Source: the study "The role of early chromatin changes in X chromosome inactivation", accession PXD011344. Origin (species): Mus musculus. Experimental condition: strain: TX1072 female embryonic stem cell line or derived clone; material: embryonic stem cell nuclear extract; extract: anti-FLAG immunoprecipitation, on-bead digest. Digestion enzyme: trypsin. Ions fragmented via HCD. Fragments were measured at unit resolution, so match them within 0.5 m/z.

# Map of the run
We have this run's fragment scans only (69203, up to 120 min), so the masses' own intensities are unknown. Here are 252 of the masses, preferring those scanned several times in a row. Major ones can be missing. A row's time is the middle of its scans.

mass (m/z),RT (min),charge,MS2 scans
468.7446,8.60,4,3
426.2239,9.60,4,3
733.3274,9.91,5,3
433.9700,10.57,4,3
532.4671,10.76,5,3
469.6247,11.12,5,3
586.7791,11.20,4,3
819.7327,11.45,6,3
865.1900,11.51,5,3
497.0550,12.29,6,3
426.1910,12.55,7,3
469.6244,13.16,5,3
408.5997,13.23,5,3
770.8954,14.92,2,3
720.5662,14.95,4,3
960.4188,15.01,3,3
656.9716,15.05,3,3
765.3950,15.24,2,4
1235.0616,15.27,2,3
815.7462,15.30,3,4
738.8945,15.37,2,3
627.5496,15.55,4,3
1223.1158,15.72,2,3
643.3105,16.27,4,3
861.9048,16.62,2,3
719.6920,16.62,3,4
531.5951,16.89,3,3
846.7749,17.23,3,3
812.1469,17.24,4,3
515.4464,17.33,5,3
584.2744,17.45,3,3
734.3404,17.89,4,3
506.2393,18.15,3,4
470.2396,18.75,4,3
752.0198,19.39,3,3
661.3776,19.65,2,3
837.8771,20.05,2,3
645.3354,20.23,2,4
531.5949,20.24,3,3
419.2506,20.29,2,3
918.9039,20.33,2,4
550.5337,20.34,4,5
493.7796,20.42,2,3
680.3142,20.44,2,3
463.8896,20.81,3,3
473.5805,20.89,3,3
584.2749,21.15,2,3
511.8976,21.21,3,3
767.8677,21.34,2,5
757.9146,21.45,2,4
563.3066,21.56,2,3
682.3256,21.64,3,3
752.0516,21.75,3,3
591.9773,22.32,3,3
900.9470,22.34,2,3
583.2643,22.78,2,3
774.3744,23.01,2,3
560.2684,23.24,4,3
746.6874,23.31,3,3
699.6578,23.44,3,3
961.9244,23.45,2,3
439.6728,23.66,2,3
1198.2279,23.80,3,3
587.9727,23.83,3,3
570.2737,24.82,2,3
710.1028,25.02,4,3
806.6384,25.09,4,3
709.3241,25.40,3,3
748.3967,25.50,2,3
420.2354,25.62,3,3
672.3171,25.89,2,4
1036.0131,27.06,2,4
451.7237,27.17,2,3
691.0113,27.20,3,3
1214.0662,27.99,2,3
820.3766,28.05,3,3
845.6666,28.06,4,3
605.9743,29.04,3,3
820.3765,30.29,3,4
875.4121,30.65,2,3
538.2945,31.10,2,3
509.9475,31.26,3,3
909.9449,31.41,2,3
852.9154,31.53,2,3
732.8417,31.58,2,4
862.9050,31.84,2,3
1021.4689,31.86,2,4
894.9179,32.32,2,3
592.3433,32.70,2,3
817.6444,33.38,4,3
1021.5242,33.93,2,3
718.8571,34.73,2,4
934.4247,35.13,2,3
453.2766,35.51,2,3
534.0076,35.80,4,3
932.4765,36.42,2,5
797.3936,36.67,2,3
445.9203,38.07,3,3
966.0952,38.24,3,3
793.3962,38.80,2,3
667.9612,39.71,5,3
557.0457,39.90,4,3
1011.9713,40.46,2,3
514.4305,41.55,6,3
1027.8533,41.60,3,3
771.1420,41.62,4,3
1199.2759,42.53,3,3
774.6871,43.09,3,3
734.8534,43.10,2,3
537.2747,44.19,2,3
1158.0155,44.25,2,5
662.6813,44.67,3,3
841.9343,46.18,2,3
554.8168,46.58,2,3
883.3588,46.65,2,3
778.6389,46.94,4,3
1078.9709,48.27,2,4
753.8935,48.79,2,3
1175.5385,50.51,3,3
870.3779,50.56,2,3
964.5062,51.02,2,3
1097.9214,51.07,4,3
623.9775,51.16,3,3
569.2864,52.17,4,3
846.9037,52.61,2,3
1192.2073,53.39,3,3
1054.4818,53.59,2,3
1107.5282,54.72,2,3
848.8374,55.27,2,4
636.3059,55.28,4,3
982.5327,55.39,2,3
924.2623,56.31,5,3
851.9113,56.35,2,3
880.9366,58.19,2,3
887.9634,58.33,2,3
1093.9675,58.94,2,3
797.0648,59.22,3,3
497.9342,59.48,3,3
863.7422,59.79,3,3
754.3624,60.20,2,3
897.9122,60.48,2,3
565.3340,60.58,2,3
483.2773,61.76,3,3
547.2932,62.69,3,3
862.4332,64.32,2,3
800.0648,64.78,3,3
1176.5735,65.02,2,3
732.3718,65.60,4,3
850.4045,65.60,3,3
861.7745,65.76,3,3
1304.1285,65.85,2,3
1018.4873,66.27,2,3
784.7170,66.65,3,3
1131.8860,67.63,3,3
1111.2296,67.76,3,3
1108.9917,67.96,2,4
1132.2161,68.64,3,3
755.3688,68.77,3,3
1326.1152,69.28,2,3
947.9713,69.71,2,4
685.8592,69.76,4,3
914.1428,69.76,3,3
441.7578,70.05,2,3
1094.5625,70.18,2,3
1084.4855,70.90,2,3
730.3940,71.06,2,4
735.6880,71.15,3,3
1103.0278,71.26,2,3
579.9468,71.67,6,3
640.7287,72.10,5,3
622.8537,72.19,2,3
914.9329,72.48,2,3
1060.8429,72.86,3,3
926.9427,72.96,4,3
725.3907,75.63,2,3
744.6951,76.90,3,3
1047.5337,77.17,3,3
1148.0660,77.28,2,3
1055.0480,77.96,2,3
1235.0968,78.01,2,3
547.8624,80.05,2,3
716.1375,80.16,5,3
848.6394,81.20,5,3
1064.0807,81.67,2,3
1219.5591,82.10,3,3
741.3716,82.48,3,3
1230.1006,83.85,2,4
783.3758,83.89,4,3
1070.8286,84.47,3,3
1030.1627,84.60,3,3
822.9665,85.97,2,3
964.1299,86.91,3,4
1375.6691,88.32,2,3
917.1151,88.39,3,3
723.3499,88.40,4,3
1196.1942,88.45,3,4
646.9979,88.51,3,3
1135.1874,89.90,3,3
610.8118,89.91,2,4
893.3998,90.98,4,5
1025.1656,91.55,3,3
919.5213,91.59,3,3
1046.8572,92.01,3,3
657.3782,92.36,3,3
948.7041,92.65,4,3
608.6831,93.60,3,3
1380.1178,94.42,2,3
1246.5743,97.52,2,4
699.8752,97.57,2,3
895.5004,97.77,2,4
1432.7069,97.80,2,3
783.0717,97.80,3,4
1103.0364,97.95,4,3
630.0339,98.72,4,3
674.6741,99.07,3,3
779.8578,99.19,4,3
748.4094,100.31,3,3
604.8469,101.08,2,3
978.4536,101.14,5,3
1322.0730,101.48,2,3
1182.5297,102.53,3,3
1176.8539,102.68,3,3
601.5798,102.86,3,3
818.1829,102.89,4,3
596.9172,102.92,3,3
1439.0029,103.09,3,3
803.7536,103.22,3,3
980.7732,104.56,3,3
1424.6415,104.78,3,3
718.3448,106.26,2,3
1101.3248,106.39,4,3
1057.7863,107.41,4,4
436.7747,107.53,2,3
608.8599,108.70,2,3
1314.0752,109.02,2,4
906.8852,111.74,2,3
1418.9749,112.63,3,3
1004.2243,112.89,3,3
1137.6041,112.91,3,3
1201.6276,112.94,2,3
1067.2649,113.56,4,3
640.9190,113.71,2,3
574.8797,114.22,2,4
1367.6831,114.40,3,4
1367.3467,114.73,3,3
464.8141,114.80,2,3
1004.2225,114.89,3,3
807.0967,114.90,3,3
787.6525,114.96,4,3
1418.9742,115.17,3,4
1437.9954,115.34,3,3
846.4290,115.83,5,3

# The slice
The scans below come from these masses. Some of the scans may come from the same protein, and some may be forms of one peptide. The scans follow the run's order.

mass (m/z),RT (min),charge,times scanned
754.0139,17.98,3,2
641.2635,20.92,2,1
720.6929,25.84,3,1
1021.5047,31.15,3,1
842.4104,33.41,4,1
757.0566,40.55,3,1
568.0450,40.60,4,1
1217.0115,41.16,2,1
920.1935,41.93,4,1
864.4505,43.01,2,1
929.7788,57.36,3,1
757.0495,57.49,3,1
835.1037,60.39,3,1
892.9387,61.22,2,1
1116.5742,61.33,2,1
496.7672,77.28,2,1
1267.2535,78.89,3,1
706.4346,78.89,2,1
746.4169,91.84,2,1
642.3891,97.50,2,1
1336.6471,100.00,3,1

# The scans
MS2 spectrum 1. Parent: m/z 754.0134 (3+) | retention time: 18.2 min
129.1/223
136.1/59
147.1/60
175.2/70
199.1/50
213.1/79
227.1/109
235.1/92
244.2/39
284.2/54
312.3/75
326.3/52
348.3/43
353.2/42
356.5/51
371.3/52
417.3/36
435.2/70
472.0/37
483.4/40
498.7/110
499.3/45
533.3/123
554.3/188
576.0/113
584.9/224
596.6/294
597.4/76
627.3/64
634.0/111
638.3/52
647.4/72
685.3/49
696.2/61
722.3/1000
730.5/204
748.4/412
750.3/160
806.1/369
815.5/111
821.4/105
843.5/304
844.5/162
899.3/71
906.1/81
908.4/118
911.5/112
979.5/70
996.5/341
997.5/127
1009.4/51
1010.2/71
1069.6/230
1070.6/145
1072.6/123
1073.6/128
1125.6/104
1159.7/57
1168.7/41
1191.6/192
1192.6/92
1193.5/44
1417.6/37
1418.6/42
Candidate: RTEQSQLPEPDASACNPSSSR
Confidence in the match: 99%
Peak identities:
a1 129.1
y1 175.2
y2-H2O 244.2
y5 533.3
y12++ 596.6
y6 647.4
b6 730.5
prec-H2O+++ 748.4
y7 750.3
a7 815.5
y8 821.4
b7 843.5
b7 isotope 844.5
y9 908.4
y10 979.5
b9 1069.6
b9 isotope 1070.6
y12 1191.6
y12 isotope 1192.6
y14 1417.6

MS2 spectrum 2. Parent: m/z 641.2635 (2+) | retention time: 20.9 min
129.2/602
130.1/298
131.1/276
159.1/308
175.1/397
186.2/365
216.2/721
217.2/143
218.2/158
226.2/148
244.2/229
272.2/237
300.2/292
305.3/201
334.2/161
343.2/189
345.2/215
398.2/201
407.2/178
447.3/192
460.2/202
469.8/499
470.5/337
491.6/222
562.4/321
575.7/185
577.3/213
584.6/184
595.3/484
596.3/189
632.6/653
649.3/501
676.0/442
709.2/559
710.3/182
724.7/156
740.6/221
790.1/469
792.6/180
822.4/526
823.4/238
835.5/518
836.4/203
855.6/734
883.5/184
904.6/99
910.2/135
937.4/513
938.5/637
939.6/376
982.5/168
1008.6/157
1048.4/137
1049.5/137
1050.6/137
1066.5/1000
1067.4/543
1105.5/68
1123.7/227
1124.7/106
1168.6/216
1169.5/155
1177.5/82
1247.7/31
Candidate: SQEDLNGMCER
Confidence in the match: 99%
Peak identities:
y1 175.1
b2 216.2
b3 345.2
y3 407.2
b4 460.2
y5 595.3
y5 isotope 596.3
prec-H2O++ 632.6
y6 709.2
y6 isotope 710.3
y7 822.4
y7 isotope 823.4
y8 937.4
y9-H2O 1048.4
y9-NH3 1049.5
y9 1066.5
y9 isotope 1067.4
y10-NH3 1177.5

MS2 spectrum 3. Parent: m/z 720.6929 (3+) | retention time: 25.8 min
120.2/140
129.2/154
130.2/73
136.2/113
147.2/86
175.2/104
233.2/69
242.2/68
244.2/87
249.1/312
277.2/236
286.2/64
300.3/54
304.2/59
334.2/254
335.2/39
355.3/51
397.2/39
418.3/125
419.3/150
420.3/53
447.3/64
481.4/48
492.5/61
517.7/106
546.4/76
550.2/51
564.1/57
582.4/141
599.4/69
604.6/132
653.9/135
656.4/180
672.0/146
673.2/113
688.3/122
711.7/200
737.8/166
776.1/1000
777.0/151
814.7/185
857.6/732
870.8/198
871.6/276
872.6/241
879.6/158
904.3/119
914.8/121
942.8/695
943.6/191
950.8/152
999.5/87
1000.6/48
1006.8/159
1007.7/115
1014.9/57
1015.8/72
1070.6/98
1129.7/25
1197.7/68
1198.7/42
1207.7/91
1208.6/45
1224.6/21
Candidate: FEGLYPFVHGEHTSQNR(me)K
Confidence in the match: 95%
Peak identities:
y1-H2O 129.2
immonium Y 136.2
y1 147.2
a2 249.1
b2 277.2
y2-NH3 300.3
b3 334.2
b4 447.3
y13+++ 517.7
a5 582.4
y10++ 604.6
y11++ 653.9
y17+++ or b17+++ 672.0
y13++ 776.1
y14++ 857.6
y16++ 942.8
y9 1070.6
b10-H2O 1129.7
y10 1207.7
y10 isotope 1208.6

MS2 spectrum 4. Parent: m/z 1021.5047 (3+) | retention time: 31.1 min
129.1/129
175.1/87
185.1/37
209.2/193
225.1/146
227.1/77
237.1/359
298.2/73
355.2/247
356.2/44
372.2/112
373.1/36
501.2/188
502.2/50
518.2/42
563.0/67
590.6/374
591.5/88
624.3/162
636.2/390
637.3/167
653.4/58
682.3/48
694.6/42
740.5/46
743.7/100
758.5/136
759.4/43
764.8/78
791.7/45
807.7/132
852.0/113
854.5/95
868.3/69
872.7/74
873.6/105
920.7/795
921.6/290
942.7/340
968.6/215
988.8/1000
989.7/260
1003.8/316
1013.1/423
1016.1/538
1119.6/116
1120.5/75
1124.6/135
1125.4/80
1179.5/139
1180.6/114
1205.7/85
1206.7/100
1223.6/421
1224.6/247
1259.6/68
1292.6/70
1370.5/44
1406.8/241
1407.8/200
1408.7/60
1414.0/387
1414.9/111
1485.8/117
Candidate: HVSSNQSQQQVPEKPETSCPLPSGSLAAR
Confidence in the match: 99%
Peak identities:
y1 175.1
a2 209.2
b2 237.1
b10++ 563.0
b6 653.4
y15++ 743.7
y8 758.5
y8 isotope 759.4
y16++ 807.7
y9-NH3 854.5
b8 868.3
y18++ 920.7
y10 968.6
b10 1124.6
b10 isotope 1125.4
y23++ or b11-H2O 1205.7
b11-NH3 1206.7
b11 1223.6
b11 isotope 1224.6
y13 1259.6
y27++ 1414.0
y15 1485.8

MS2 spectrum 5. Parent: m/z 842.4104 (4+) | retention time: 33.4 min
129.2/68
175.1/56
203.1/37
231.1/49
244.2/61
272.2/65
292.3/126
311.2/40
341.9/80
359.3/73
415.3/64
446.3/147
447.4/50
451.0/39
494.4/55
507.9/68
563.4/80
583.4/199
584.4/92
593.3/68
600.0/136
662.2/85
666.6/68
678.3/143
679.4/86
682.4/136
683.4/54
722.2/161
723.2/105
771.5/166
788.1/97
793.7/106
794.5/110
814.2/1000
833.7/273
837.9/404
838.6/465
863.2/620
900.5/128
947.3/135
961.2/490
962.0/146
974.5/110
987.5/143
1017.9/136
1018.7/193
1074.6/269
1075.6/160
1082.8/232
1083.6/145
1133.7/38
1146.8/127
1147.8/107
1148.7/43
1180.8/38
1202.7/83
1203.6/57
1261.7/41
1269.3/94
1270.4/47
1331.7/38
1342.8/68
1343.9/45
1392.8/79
Candidate: RQYDDAPSVPRGPTPSPVNEQSSAFVHSSPR picked at isotope +1
Confidence in the match: 45%
Also possible: RQ(deam)YDDAPSVPRGPTPSPVNEQSSAFVHSSPR (prob. 25%)
Peak identities, taking the likeliest candidate:
a1 129.2
y1 175.1
y2 272.2
y5++ 292.3
y6++ 341.9
y3 359.3
y7++ 415.3
y4 446.3
y4 isotope 447.4
y8++ 451.0
y9++ 494.4
b4 563.4
y5 583.4
y5 isotope 584.4
y12++ 666.6
b5 678.3
y6 682.4
y6 isotope 683.4
b20+++ 722.2
b22+++ 793.7
prec-H2O++++ 837.9
b16++ 863.2
y8 900.5
b18++ 961.2
b27+++ 974.5
y9 987.5
b19++ 1017.9
y10 1074.6
y10 isotope 1075.6
b20++ 1082.8
b21++ 1146.8
y11 1202.7
y11 isotope 1203.6
b24++ 1269.3
y12 1331.7

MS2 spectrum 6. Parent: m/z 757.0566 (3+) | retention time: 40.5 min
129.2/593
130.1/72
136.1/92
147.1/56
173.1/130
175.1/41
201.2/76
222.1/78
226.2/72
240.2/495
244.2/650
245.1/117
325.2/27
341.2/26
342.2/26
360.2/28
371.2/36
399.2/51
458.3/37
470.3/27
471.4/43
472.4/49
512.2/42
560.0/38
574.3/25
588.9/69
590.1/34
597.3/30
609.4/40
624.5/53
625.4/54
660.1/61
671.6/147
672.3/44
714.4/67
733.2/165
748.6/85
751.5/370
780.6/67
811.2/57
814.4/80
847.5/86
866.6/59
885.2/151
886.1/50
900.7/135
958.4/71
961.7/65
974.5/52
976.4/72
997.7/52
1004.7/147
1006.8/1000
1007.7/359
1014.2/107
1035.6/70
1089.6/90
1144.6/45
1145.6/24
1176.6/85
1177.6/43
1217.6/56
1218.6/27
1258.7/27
Candidate: EKPDGELLGIKLESGEQSDPK
Confidence in the match: 99%
Peak identities:
y1-H2O 129.2
y1 147.1
y2-H2O 226.2
b2-H2O 240.2
y2 244.2
y3-H2O 341.2
b4 470.3
y5 574.3
y11++ 609.4
y19+++ 671.6
y8 847.5
y17++ 900.7
y9 976.4
b19-H2O++ 1004.7
y19++ 1006.8
y10 1089.6
y11 1217.6
y11 isotope 1218.6

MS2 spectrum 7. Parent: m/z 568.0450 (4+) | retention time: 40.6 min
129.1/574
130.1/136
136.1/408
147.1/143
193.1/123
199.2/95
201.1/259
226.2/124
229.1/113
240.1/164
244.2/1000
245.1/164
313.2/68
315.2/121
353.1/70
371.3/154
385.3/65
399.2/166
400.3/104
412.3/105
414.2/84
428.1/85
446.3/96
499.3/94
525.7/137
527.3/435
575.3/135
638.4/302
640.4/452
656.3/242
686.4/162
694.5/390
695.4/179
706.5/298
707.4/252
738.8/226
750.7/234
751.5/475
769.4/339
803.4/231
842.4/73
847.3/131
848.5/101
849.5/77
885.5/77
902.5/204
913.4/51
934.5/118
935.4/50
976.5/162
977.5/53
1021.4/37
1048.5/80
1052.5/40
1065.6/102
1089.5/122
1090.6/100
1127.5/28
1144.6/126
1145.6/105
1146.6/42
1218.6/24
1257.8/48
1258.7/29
The same neutral mass as scan 6, in a different charge state and at about the same time. Shared peaks include scan 6's y1, y2, y8, y9 and y10.
Candidate: EKPDGELLGIKLESGEQSDPK
Confidence in the match: 99%
Peak identities:
y1-H2O 129.1
y1 147.1
y2-H2O 226.2
b2-H2O 240.1
y2 244.2
b7++ 385.3
y4 446.3
a5 499.3
b5 527.3
b6 656.3
y13++ 694.5
b7 769.4
y8 847.3
y9 976.5
y9 isotope 977.5
b10 1052.5
y10 1089.5
y10 isotope 1090.6

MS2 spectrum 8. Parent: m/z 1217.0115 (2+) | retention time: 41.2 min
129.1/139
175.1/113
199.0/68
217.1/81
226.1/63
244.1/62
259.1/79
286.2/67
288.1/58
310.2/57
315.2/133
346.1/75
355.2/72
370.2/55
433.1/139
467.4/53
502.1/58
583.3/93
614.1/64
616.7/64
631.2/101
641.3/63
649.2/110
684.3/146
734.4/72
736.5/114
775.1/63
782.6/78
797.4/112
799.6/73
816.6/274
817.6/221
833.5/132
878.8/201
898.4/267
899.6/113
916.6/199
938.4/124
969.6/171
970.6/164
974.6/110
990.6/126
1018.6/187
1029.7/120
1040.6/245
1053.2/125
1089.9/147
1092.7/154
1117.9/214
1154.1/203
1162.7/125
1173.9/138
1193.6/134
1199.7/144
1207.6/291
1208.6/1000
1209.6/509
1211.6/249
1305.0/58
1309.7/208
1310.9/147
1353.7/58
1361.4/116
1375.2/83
Candidate: SSEESESDSGETPAAATLTTS(ph)PAK
Confidence in the match: 90%
Also possible: SSEESESDSGETPAAATLTT(ph)SPAK (prob. 5%)
The fragments leave the site open.
Peak identities, taking the likeliest candidate:
y1-H2O 129.1
b2 175.1
b3-H2O 286.2
y3 315.2
b4 433.1
b5-H2O 502.1
y5 583.3
b6-H2O 631.2
b6 649.2
y6 684.3
y7 797.4
y8 898.4
y8 isotope 899.6
b9 938.4
y9 969.6
y10 1040.6
y12 1208.6
y12 isotope 1209.6
y13-H3PO4 1211.6
y13 1309.7

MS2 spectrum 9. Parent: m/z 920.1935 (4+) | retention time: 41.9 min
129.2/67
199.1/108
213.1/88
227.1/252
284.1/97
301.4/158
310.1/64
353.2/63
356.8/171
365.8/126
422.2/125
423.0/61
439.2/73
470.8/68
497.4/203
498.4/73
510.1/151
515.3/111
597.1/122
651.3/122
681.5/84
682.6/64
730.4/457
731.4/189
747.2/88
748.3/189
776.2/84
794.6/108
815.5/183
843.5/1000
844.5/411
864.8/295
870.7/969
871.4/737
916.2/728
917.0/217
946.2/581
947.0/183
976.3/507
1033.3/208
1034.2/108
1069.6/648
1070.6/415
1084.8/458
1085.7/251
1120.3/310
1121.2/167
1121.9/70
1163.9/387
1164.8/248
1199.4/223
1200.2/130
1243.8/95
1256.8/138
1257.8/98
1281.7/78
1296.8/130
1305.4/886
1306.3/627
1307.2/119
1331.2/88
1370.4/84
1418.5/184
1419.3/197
Compared with scan 1, the neutral mass is about 1417.73 Da heavier. The peaks in common include that scan's b6, b7 and b9. Moved by the same mass, divided by the ion's charge: scan 1's y12++ to 1305.4 (y26++ here).
Candidate: RTEQSQLPEPDASACNPSSSREDSSHSLALPVGPK
Confidence in the match: 99%
Peak identities:
y2-NH3 227.1
y3-NH3 284.1
y3 301.4
b6++ 365.8
b7++ 422.2
b8++ 470.8
y5 497.4
y10++ 510.1
b4 515.3
y12++ 597.1
y19+++ 651.3
y7 681.5
b6 730.4
b6 isotope 731.4
y22+++ or b14-H2O++ 747.2
b21+++ 748.3
y23+++ 776.2
y8 794.6
a7 815.5
b7 843.5
b7 isotope 844.5
y26+++ 870.7
y28+++ 946.2
y19++ 976.3
y20++ 1033.3
b9 1069.6
b9 isotope 1070.6
y21++ 1084.8
y22++ 1120.3
y23++ 1163.9
y24++ 1199.4
b23++ 1243.8
y25++ 1256.8
b11 1281.7
y26++ 1305.4
y28++ 1418.5

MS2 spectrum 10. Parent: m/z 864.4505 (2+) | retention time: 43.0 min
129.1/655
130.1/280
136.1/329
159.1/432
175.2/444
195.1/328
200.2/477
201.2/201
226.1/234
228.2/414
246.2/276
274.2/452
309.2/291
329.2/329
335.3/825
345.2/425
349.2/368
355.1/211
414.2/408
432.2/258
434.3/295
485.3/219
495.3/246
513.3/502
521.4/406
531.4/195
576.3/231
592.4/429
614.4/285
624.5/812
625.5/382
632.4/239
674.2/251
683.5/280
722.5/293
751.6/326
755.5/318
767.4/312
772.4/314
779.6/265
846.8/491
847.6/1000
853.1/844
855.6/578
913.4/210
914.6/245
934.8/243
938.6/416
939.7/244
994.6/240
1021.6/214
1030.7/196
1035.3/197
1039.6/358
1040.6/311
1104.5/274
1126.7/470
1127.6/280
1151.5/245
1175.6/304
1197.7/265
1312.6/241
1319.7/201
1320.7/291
Candidate: NLSTDASTNTVPVVGPR
Confidence in the match: 99%
Peak identities:
y1 175.2
a2 200.2
b2 228.2
y3 329.2
b5-H2O 513.3
b5 531.4
y6 624.5
y6 isotope 625.5
b8-H2O 772.4
prec-H2O++ 855.6
y9 938.6
y9 isotope 939.7
y10-H2O 1021.6
y10 1039.6
b11 1104.5
y11 1126.7
y11 isotope 1127.6
y12 1197.7
y13 1312.6

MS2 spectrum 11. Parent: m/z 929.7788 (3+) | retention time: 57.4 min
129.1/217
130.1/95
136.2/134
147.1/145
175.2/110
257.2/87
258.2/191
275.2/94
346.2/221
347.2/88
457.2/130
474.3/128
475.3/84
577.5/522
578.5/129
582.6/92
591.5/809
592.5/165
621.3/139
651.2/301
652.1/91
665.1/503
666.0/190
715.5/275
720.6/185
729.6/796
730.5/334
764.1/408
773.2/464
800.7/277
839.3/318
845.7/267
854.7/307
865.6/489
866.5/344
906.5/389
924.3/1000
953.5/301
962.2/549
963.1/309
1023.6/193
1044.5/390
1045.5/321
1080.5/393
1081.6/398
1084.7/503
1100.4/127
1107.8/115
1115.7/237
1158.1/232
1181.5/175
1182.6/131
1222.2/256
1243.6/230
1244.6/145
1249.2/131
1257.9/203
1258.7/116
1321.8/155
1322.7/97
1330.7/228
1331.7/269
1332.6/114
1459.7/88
Candidate: GSPYRESPLGHFESYGGTPFFQAQK
Confidence in the match: 99%
Peak identities:
y1-H2O 129.1
immonium Y 136.2
y1 147.1
y2-H2O 257.2
y2-NH3 258.2
y2 275.2
y3 346.2
y4-NH3 457.2
y4 474.3
b11++ 591.5
y5 621.3
b12++ 665.1
b13++ 729.6
b14-H2O++ 764.1
b14++ 773.2
b15++ 854.7
y7 865.6
y7 isotope 866.5
b18++ 962.2
y9 1023.6
b10 1044.5
b10 isotope 1045.5
y10 1080.5
b11 1181.5
b11 isotope 1182.6
y11 1243.6
y11 isotope 1244.6
y12 1330.7
y13 1459.7

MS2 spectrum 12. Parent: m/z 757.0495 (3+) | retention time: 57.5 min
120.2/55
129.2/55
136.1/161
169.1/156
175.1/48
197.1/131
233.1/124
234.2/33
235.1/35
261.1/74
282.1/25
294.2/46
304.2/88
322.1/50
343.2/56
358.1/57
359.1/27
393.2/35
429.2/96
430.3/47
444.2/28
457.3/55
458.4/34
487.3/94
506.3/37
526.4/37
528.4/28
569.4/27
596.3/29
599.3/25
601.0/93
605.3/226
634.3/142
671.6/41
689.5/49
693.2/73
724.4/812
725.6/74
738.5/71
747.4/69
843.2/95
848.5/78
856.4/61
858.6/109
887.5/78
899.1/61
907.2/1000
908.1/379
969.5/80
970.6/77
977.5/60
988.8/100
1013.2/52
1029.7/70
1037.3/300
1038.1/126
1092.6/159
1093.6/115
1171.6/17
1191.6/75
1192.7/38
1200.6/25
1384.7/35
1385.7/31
Candidate: VPPYPPSFPSPSEPMRNLEK
Confidence in the match: 90%
Peak identities:
immonium F 120.2
y1-H2O 129.2
immonium Y 136.1
a2 169.1
b2 197.1
b3 294.2
a4 429.2
y7++ 444.2
b4 457.3
y10++ 601.0
y16+++ 605.3
b6-NH3 634.3
y12++ 693.2
y19+++ 724.4
b7 738.5
y15++ 858.6
y7 887.5
y16++ 907.2
y17++ or b18-H2O++ 988.8
y18++ 1037.3
y10 1200.6
y12 1384.7
y12 isotope 1385.7

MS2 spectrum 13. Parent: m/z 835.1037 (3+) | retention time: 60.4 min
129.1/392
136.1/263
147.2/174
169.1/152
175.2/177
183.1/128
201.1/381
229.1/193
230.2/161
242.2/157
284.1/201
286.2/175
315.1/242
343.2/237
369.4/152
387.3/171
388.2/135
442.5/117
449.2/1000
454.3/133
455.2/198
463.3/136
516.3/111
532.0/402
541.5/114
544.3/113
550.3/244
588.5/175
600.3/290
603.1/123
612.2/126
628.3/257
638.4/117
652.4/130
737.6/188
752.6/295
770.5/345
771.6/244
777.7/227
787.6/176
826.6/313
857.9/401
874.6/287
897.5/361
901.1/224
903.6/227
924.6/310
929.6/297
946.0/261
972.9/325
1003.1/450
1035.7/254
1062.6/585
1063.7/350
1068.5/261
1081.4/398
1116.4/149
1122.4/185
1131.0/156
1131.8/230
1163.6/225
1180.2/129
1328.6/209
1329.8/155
Candidate: KSVTEDLTPIEDIPEVHPDLQK
Confidence in the match: 90%
Peak identities:
y1-H2O 129.1
y1 147.2
b3 315.1
y6++ 369.4
b7++ 387.3
y9++ 532.0
y14+++ 544.3
y10++ 588.5
y5 600.3
y6 737.6
b8 874.6
y18-H2O++ 1035.7
y9 1062.6
y9 isotope 1063.7
b12 1328.6

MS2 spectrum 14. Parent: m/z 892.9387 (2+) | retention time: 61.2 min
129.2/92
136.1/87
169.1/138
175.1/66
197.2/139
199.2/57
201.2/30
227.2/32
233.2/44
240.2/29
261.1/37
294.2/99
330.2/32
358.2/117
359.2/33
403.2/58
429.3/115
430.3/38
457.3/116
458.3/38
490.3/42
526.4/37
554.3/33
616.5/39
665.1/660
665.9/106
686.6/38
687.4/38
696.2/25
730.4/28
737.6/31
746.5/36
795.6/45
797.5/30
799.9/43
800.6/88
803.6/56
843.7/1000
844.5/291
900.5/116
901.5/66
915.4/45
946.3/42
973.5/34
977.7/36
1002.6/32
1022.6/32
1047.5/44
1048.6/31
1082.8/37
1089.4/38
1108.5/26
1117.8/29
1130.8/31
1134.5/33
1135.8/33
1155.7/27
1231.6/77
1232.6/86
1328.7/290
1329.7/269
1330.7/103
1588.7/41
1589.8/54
Compared with scan 12, the neutral mass is about 484.26 Da lighter. Shared peaks include that scan's b2, b3 and b4. Shifted by that mass, divided by the ion's charge: scan 12's y7 to 403.2 (y3 here), y12 to 900.5 (y8 here), y15++ to 616.5 (y11++ here), y16++ to 665.1 (y12++ here).
Candidate: VPPYPPSFPSPSEPMR
Confidence in the match: 99%
Peak identities:
immonium Y 136.1
a2 169.1
y1 175.1
b2 197.2
b3 294.2
y3 403.2
a4 429.3
b4 457.3
b4 isotope 458.3
a5 526.4
b5 554.3
y11++ 616.5
y12++ 665.1
y13++ 746.5
y15++ 843.7
y8 900.5
y8 isotope 901.5
y9 1047.5
y9 isotope 1048.6
y10 1134.5
y11 1231.6
y12 1328.7
y12 isotope 1329.7
y14 1588.7

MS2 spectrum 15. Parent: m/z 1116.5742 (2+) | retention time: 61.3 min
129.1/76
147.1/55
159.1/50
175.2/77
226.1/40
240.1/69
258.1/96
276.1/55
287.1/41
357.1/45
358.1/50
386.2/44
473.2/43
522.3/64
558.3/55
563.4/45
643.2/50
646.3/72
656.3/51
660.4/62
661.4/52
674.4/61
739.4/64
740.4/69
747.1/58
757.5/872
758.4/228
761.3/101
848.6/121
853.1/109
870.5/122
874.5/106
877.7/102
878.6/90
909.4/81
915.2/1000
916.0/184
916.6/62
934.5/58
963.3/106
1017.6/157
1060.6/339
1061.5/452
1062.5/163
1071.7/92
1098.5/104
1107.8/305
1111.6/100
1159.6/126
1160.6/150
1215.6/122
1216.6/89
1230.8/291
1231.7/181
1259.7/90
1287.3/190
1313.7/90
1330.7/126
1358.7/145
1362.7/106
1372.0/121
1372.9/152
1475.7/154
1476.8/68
Candidate: SQSFSHSIQNVFLPPSSITR
Confidence in the match: 99%
Peak identities:
y1 175.2
y2-H2O 258.1
y2 276.1
y5 563.4
a6 646.3
b6-H2O 656.3
y6 660.4
b6 674.4
y7-H2O 739.4
y7-NH3 740.4
y7 757.5
y7 isotope 758.4
b7 761.3
y15++ 848.6
y8 870.5
b8 874.5
y9 1017.6
b10-H2O 1098.5
prec-H2O++ 1107.8
b11 1215.6
b11 isotope 1216.6
y11 1230.8
y11 isotope 1231.7
y12 1358.7
b12 1362.7
b13 1475.7
b13 isotope 1476.8

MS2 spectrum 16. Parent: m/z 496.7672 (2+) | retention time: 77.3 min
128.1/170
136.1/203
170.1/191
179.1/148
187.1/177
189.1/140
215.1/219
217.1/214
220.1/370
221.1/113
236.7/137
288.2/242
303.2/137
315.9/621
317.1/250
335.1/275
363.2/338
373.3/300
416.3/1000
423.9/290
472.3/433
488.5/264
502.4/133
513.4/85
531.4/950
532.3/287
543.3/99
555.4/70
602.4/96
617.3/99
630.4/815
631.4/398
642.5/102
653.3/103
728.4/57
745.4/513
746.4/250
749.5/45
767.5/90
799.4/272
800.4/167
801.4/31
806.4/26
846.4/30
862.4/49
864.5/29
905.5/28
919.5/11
Candidate: not identified

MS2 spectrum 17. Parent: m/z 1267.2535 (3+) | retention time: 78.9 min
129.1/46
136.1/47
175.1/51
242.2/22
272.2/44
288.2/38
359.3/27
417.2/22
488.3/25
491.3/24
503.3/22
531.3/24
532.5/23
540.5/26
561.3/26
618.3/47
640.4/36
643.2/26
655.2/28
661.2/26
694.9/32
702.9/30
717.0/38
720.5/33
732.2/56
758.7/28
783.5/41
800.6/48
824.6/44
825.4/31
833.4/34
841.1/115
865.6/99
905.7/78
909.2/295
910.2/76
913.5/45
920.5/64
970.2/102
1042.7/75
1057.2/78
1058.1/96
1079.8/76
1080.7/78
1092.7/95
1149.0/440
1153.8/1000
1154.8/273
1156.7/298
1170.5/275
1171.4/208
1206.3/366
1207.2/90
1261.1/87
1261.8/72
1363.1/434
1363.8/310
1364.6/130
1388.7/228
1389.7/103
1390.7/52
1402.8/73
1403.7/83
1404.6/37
Candidate: RAFLQAILEHEEQDEEEDEVPDDETVNQMIAR picked at isotope +1
Confidence in the match: 90%
Peak identities:
a1 129.1
y1 175.1
y3 359.3
b4 488.3
y9++ 531.3
y5 618.3
y12++ 694.9
b7 800.6
b14++ 841.1
b15++ 905.7
b8 913.5
b16++ 970.2
b9 1042.7
b19++ 1156.7
b20++ 1206.3
prec-H2O+++ 1261.1
y12 1388.7
y12 isotope 1389.7

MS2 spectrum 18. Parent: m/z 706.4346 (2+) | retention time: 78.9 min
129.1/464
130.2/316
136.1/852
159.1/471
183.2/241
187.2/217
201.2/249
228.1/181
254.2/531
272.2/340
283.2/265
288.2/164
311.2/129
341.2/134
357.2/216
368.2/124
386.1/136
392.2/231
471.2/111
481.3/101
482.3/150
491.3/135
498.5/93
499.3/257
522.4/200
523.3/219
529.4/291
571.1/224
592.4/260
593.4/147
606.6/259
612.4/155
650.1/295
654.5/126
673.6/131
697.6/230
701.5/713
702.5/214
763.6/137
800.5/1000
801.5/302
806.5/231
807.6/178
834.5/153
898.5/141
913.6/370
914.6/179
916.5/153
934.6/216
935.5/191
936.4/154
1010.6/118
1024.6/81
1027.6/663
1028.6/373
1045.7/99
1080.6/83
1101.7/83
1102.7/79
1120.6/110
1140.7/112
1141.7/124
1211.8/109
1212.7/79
Candidate: ISALNIVGDLLRK
Confidence in the match: 99%
Peak identities:
y1-H2O 129.1
b2-H2O 183.2
b2 201.2
b3-H2O 254.2
b3 272.2
a4 357.2
a5 471.2
b5-H2O 481.3
b5-NH3 482.3
b5 499.3
y4 529.4
y10++ 571.1
y11++ 606.6
b6 612.4
y12++ 650.1
prec-H2O++ 697.6
y6 701.5
y6 isotope 702.5
y7 800.5
y7 isotope 801.5
y8 913.6
y8 isotope 914.6
y9-NH3 1010.6
y9 1027.6
y9 isotope 1028.6
y10 1140.7
y11 1211.8
y11 isotope 1212.7

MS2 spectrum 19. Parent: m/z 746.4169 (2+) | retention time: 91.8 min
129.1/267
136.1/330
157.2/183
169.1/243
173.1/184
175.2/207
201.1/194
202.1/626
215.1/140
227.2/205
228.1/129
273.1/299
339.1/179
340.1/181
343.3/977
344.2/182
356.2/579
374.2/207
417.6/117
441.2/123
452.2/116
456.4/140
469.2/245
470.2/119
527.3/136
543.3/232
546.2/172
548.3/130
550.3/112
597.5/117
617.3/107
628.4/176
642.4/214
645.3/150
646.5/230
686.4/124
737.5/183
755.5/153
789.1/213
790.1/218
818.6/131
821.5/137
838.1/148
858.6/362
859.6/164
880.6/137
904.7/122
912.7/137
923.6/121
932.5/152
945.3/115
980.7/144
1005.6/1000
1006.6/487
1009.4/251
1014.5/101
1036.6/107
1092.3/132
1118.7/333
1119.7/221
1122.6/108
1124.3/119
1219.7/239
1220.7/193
Candidate: SNATIFCLVSIPVK
Confidence in the match: 99%
Peak identities:
y1-H2O 129.1
b2 202.1
b3 273.1
y3 343.3
b4-H2O 356.2
b4 374.2
y4 456.4
b5-H2O 469.2
y5 543.3
b6-NH3 617.3
y6 642.4
y7 755.5
y8 858.6
y8 isotope 859.6
b9-NH3 932.5
y9 1005.6
y9 isotope 1006.6
b10 1036.6
y10 1118.7
y10 isotope 1119.7
y11 1219.7
y11 isotope 1220.7

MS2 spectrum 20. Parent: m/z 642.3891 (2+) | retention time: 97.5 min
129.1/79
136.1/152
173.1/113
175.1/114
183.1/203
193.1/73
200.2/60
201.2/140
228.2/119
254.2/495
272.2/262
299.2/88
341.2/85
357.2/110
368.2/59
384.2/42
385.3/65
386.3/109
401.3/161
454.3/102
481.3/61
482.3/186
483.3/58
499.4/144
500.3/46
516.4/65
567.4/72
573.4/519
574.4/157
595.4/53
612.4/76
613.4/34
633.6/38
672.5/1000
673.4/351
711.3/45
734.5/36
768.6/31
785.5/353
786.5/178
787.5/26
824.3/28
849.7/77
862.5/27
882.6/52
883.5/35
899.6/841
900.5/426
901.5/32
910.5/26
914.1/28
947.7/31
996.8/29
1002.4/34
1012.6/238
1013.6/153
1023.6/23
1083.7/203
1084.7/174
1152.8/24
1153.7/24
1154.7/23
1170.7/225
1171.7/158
Relative to scan 18, the neutral mass is about 128.09 Da lighter. The peaks in common include that scan's b2, b3, b5 and b6. Shifted by that mass: scan 18's y4 to 401.3 (y3 here), y6 to 573.4 (y5 here), y7 to 672.5 (y6 here), y8 to 785.5 (y7 here), y9 to 899.6 (y8 here).
Candidate: ISALNIVGDLLR
Confidence in the match: 99%
Peak identities:
a2 173.1
y1 175.1
b2-H2O 183.1
b2 201.2
b3-H2O 254.2
b3 272.2
a4 357.2
b4-NH3 368.2
b4 385.3
y3 401.3
b5-H2O 481.3
b5-NH3 482.3
b5-NH3 isotope 483.3
b5 499.4
b5 isotope 500.3
y4 516.4
y5 573.4
y5 isotope 574.4
b6-NH3 595.4
b6 612.4
b6 isotope 613.4
y6 672.5
y6 isotope 673.4
y7 785.5
y7 isotope 786.5
y8-NH3 882.6
b9 883.5
y8 899.6
y8 isotope 900.5
b10 996.8
y9 1012.6
y9 isotope 1013.6
y10 1083.7
y10 isotope 1084.7
y11-H2O 1152.8
y11-NH3 1153.7
y11 1170.7
y11 isotope 1171.7

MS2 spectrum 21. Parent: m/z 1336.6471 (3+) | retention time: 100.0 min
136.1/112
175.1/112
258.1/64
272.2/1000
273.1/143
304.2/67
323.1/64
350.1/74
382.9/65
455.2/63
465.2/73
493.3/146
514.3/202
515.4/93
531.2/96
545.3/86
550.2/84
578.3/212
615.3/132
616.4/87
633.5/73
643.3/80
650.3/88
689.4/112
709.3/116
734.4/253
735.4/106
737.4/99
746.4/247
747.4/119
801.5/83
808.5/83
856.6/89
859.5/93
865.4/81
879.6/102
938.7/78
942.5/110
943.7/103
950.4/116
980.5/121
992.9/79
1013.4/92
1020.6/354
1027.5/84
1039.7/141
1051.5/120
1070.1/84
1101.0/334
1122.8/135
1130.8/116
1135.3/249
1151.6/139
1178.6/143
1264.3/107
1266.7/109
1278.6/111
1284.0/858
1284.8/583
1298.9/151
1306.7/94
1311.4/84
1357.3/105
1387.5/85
Candidate: DLYDAMPGSPPQGLPPQPYPIATHGGSIQYIPFDDPR
Confidence in the match: 90%
Peak identities:
immonium Y 136.1
y1 175.1
y2 272.2
b5 578.3
b6 709.3
y6 746.4
y6 isotope 747.4
y14++ 801.5
y7 859.5
b9 950.4
y18++ 992.9
y28+++ 1020.6
y31+++ 1101.0
y20++ 1122.8
y23++ 1284.0

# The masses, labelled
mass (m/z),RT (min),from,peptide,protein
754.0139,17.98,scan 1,RTEQSQLPEPDASACNPSSSR,Jcad
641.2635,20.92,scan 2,SQEDLNGMCER,Jcad
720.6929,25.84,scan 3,FEGLYPFVHGEHTSQNR(me)K,Jcad
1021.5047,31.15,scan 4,HVSSNQSQQQVPEKPETSCPLPSGSLAAR,Jcad
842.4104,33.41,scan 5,RQYDDAPSVPRGPTPSPVNEQSSAFVHSSPR picked at isotope +1 (only a guess),"Jcad, if the peptide is right"
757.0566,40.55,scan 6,EKPDGELLGIKLESGEQSDPK,Tcof1
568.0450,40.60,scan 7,EKPDGELLGIKLESGEQSDPK,Tcof1
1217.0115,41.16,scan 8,SSEESESDSGETPAAATLTTS(ph)PAK (site uncertain),Tcof1
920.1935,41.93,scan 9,RTEQSQLPEPDASACNPSSSREDSSHSLALPVGPK,Jcad
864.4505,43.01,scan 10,NLSTDASTNTVPVVGPR,Larp4b
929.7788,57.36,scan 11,GSPYRESPLGHFESYGGTPFFQAQK,Ccser2 (or a close relative)
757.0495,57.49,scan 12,VPPYPPSFPSPSEPMRNLEK,Jcad
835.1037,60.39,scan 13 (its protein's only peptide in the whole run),KSVTEDLTPIEDIPEVHPDLQK,Ddx51 (rests on one peptide)
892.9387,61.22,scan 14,VPPYPPSFPSPSEPMR,Jcad
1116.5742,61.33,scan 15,SQSFSHSIQNVFLPPSSITR,Ccser2 (or a close relative)
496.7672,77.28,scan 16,unassigned,-
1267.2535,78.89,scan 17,RAFLQAILEHEEQDEEEDEVPDDETVNQMIAR picked at isotope +1,Smarca4
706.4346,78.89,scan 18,ISALNIVGDLLRK,Nde1 (or a close relative)
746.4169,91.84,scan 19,SNATIFCLVSIPVK,Jcad
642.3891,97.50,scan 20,ISALNIVGDLLR,Nde1 (or a close relative)
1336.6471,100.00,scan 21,DLYDAMPGSPPQGLPPQPYPIATHGGSIQYIPFDDPR,Jcad

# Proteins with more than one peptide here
- Scans 1, 2, 3, 4, 9, 12, 14, 19 and 21: 9 peptides of Junctional cadherin 5-associated protein (Jcad, Q5DTX6). These scans cover residues 205-222, 256-275, 368-433, 575-588, 941-951 and 1087-1121 of its 1320 residues. Scan 5 may belong here too.
- Scans 6, 7 and 8: 2 peptides of Treacle protein (Tcof1, O08784). These scans cover residues 413-436 and 1250-1270 of its 1320 residues.
- Scans 11 and 15: 2 peptides of Isoform 2 of Serine-rich coiled-coil domain-containing protein 2 (Ccser2, Q3UHI0-2). These scans cover residues 220-239 and 623-647 of its 1038 residues. Each could also come from a close relative.
- Scans 18 and 20: 2 peptides of Nuclear distribution protein nudE homolog 1 (Nde1, Q9CZA6). These scans cover residues 251-263 of its 344 residues. Each could also come from a close relative.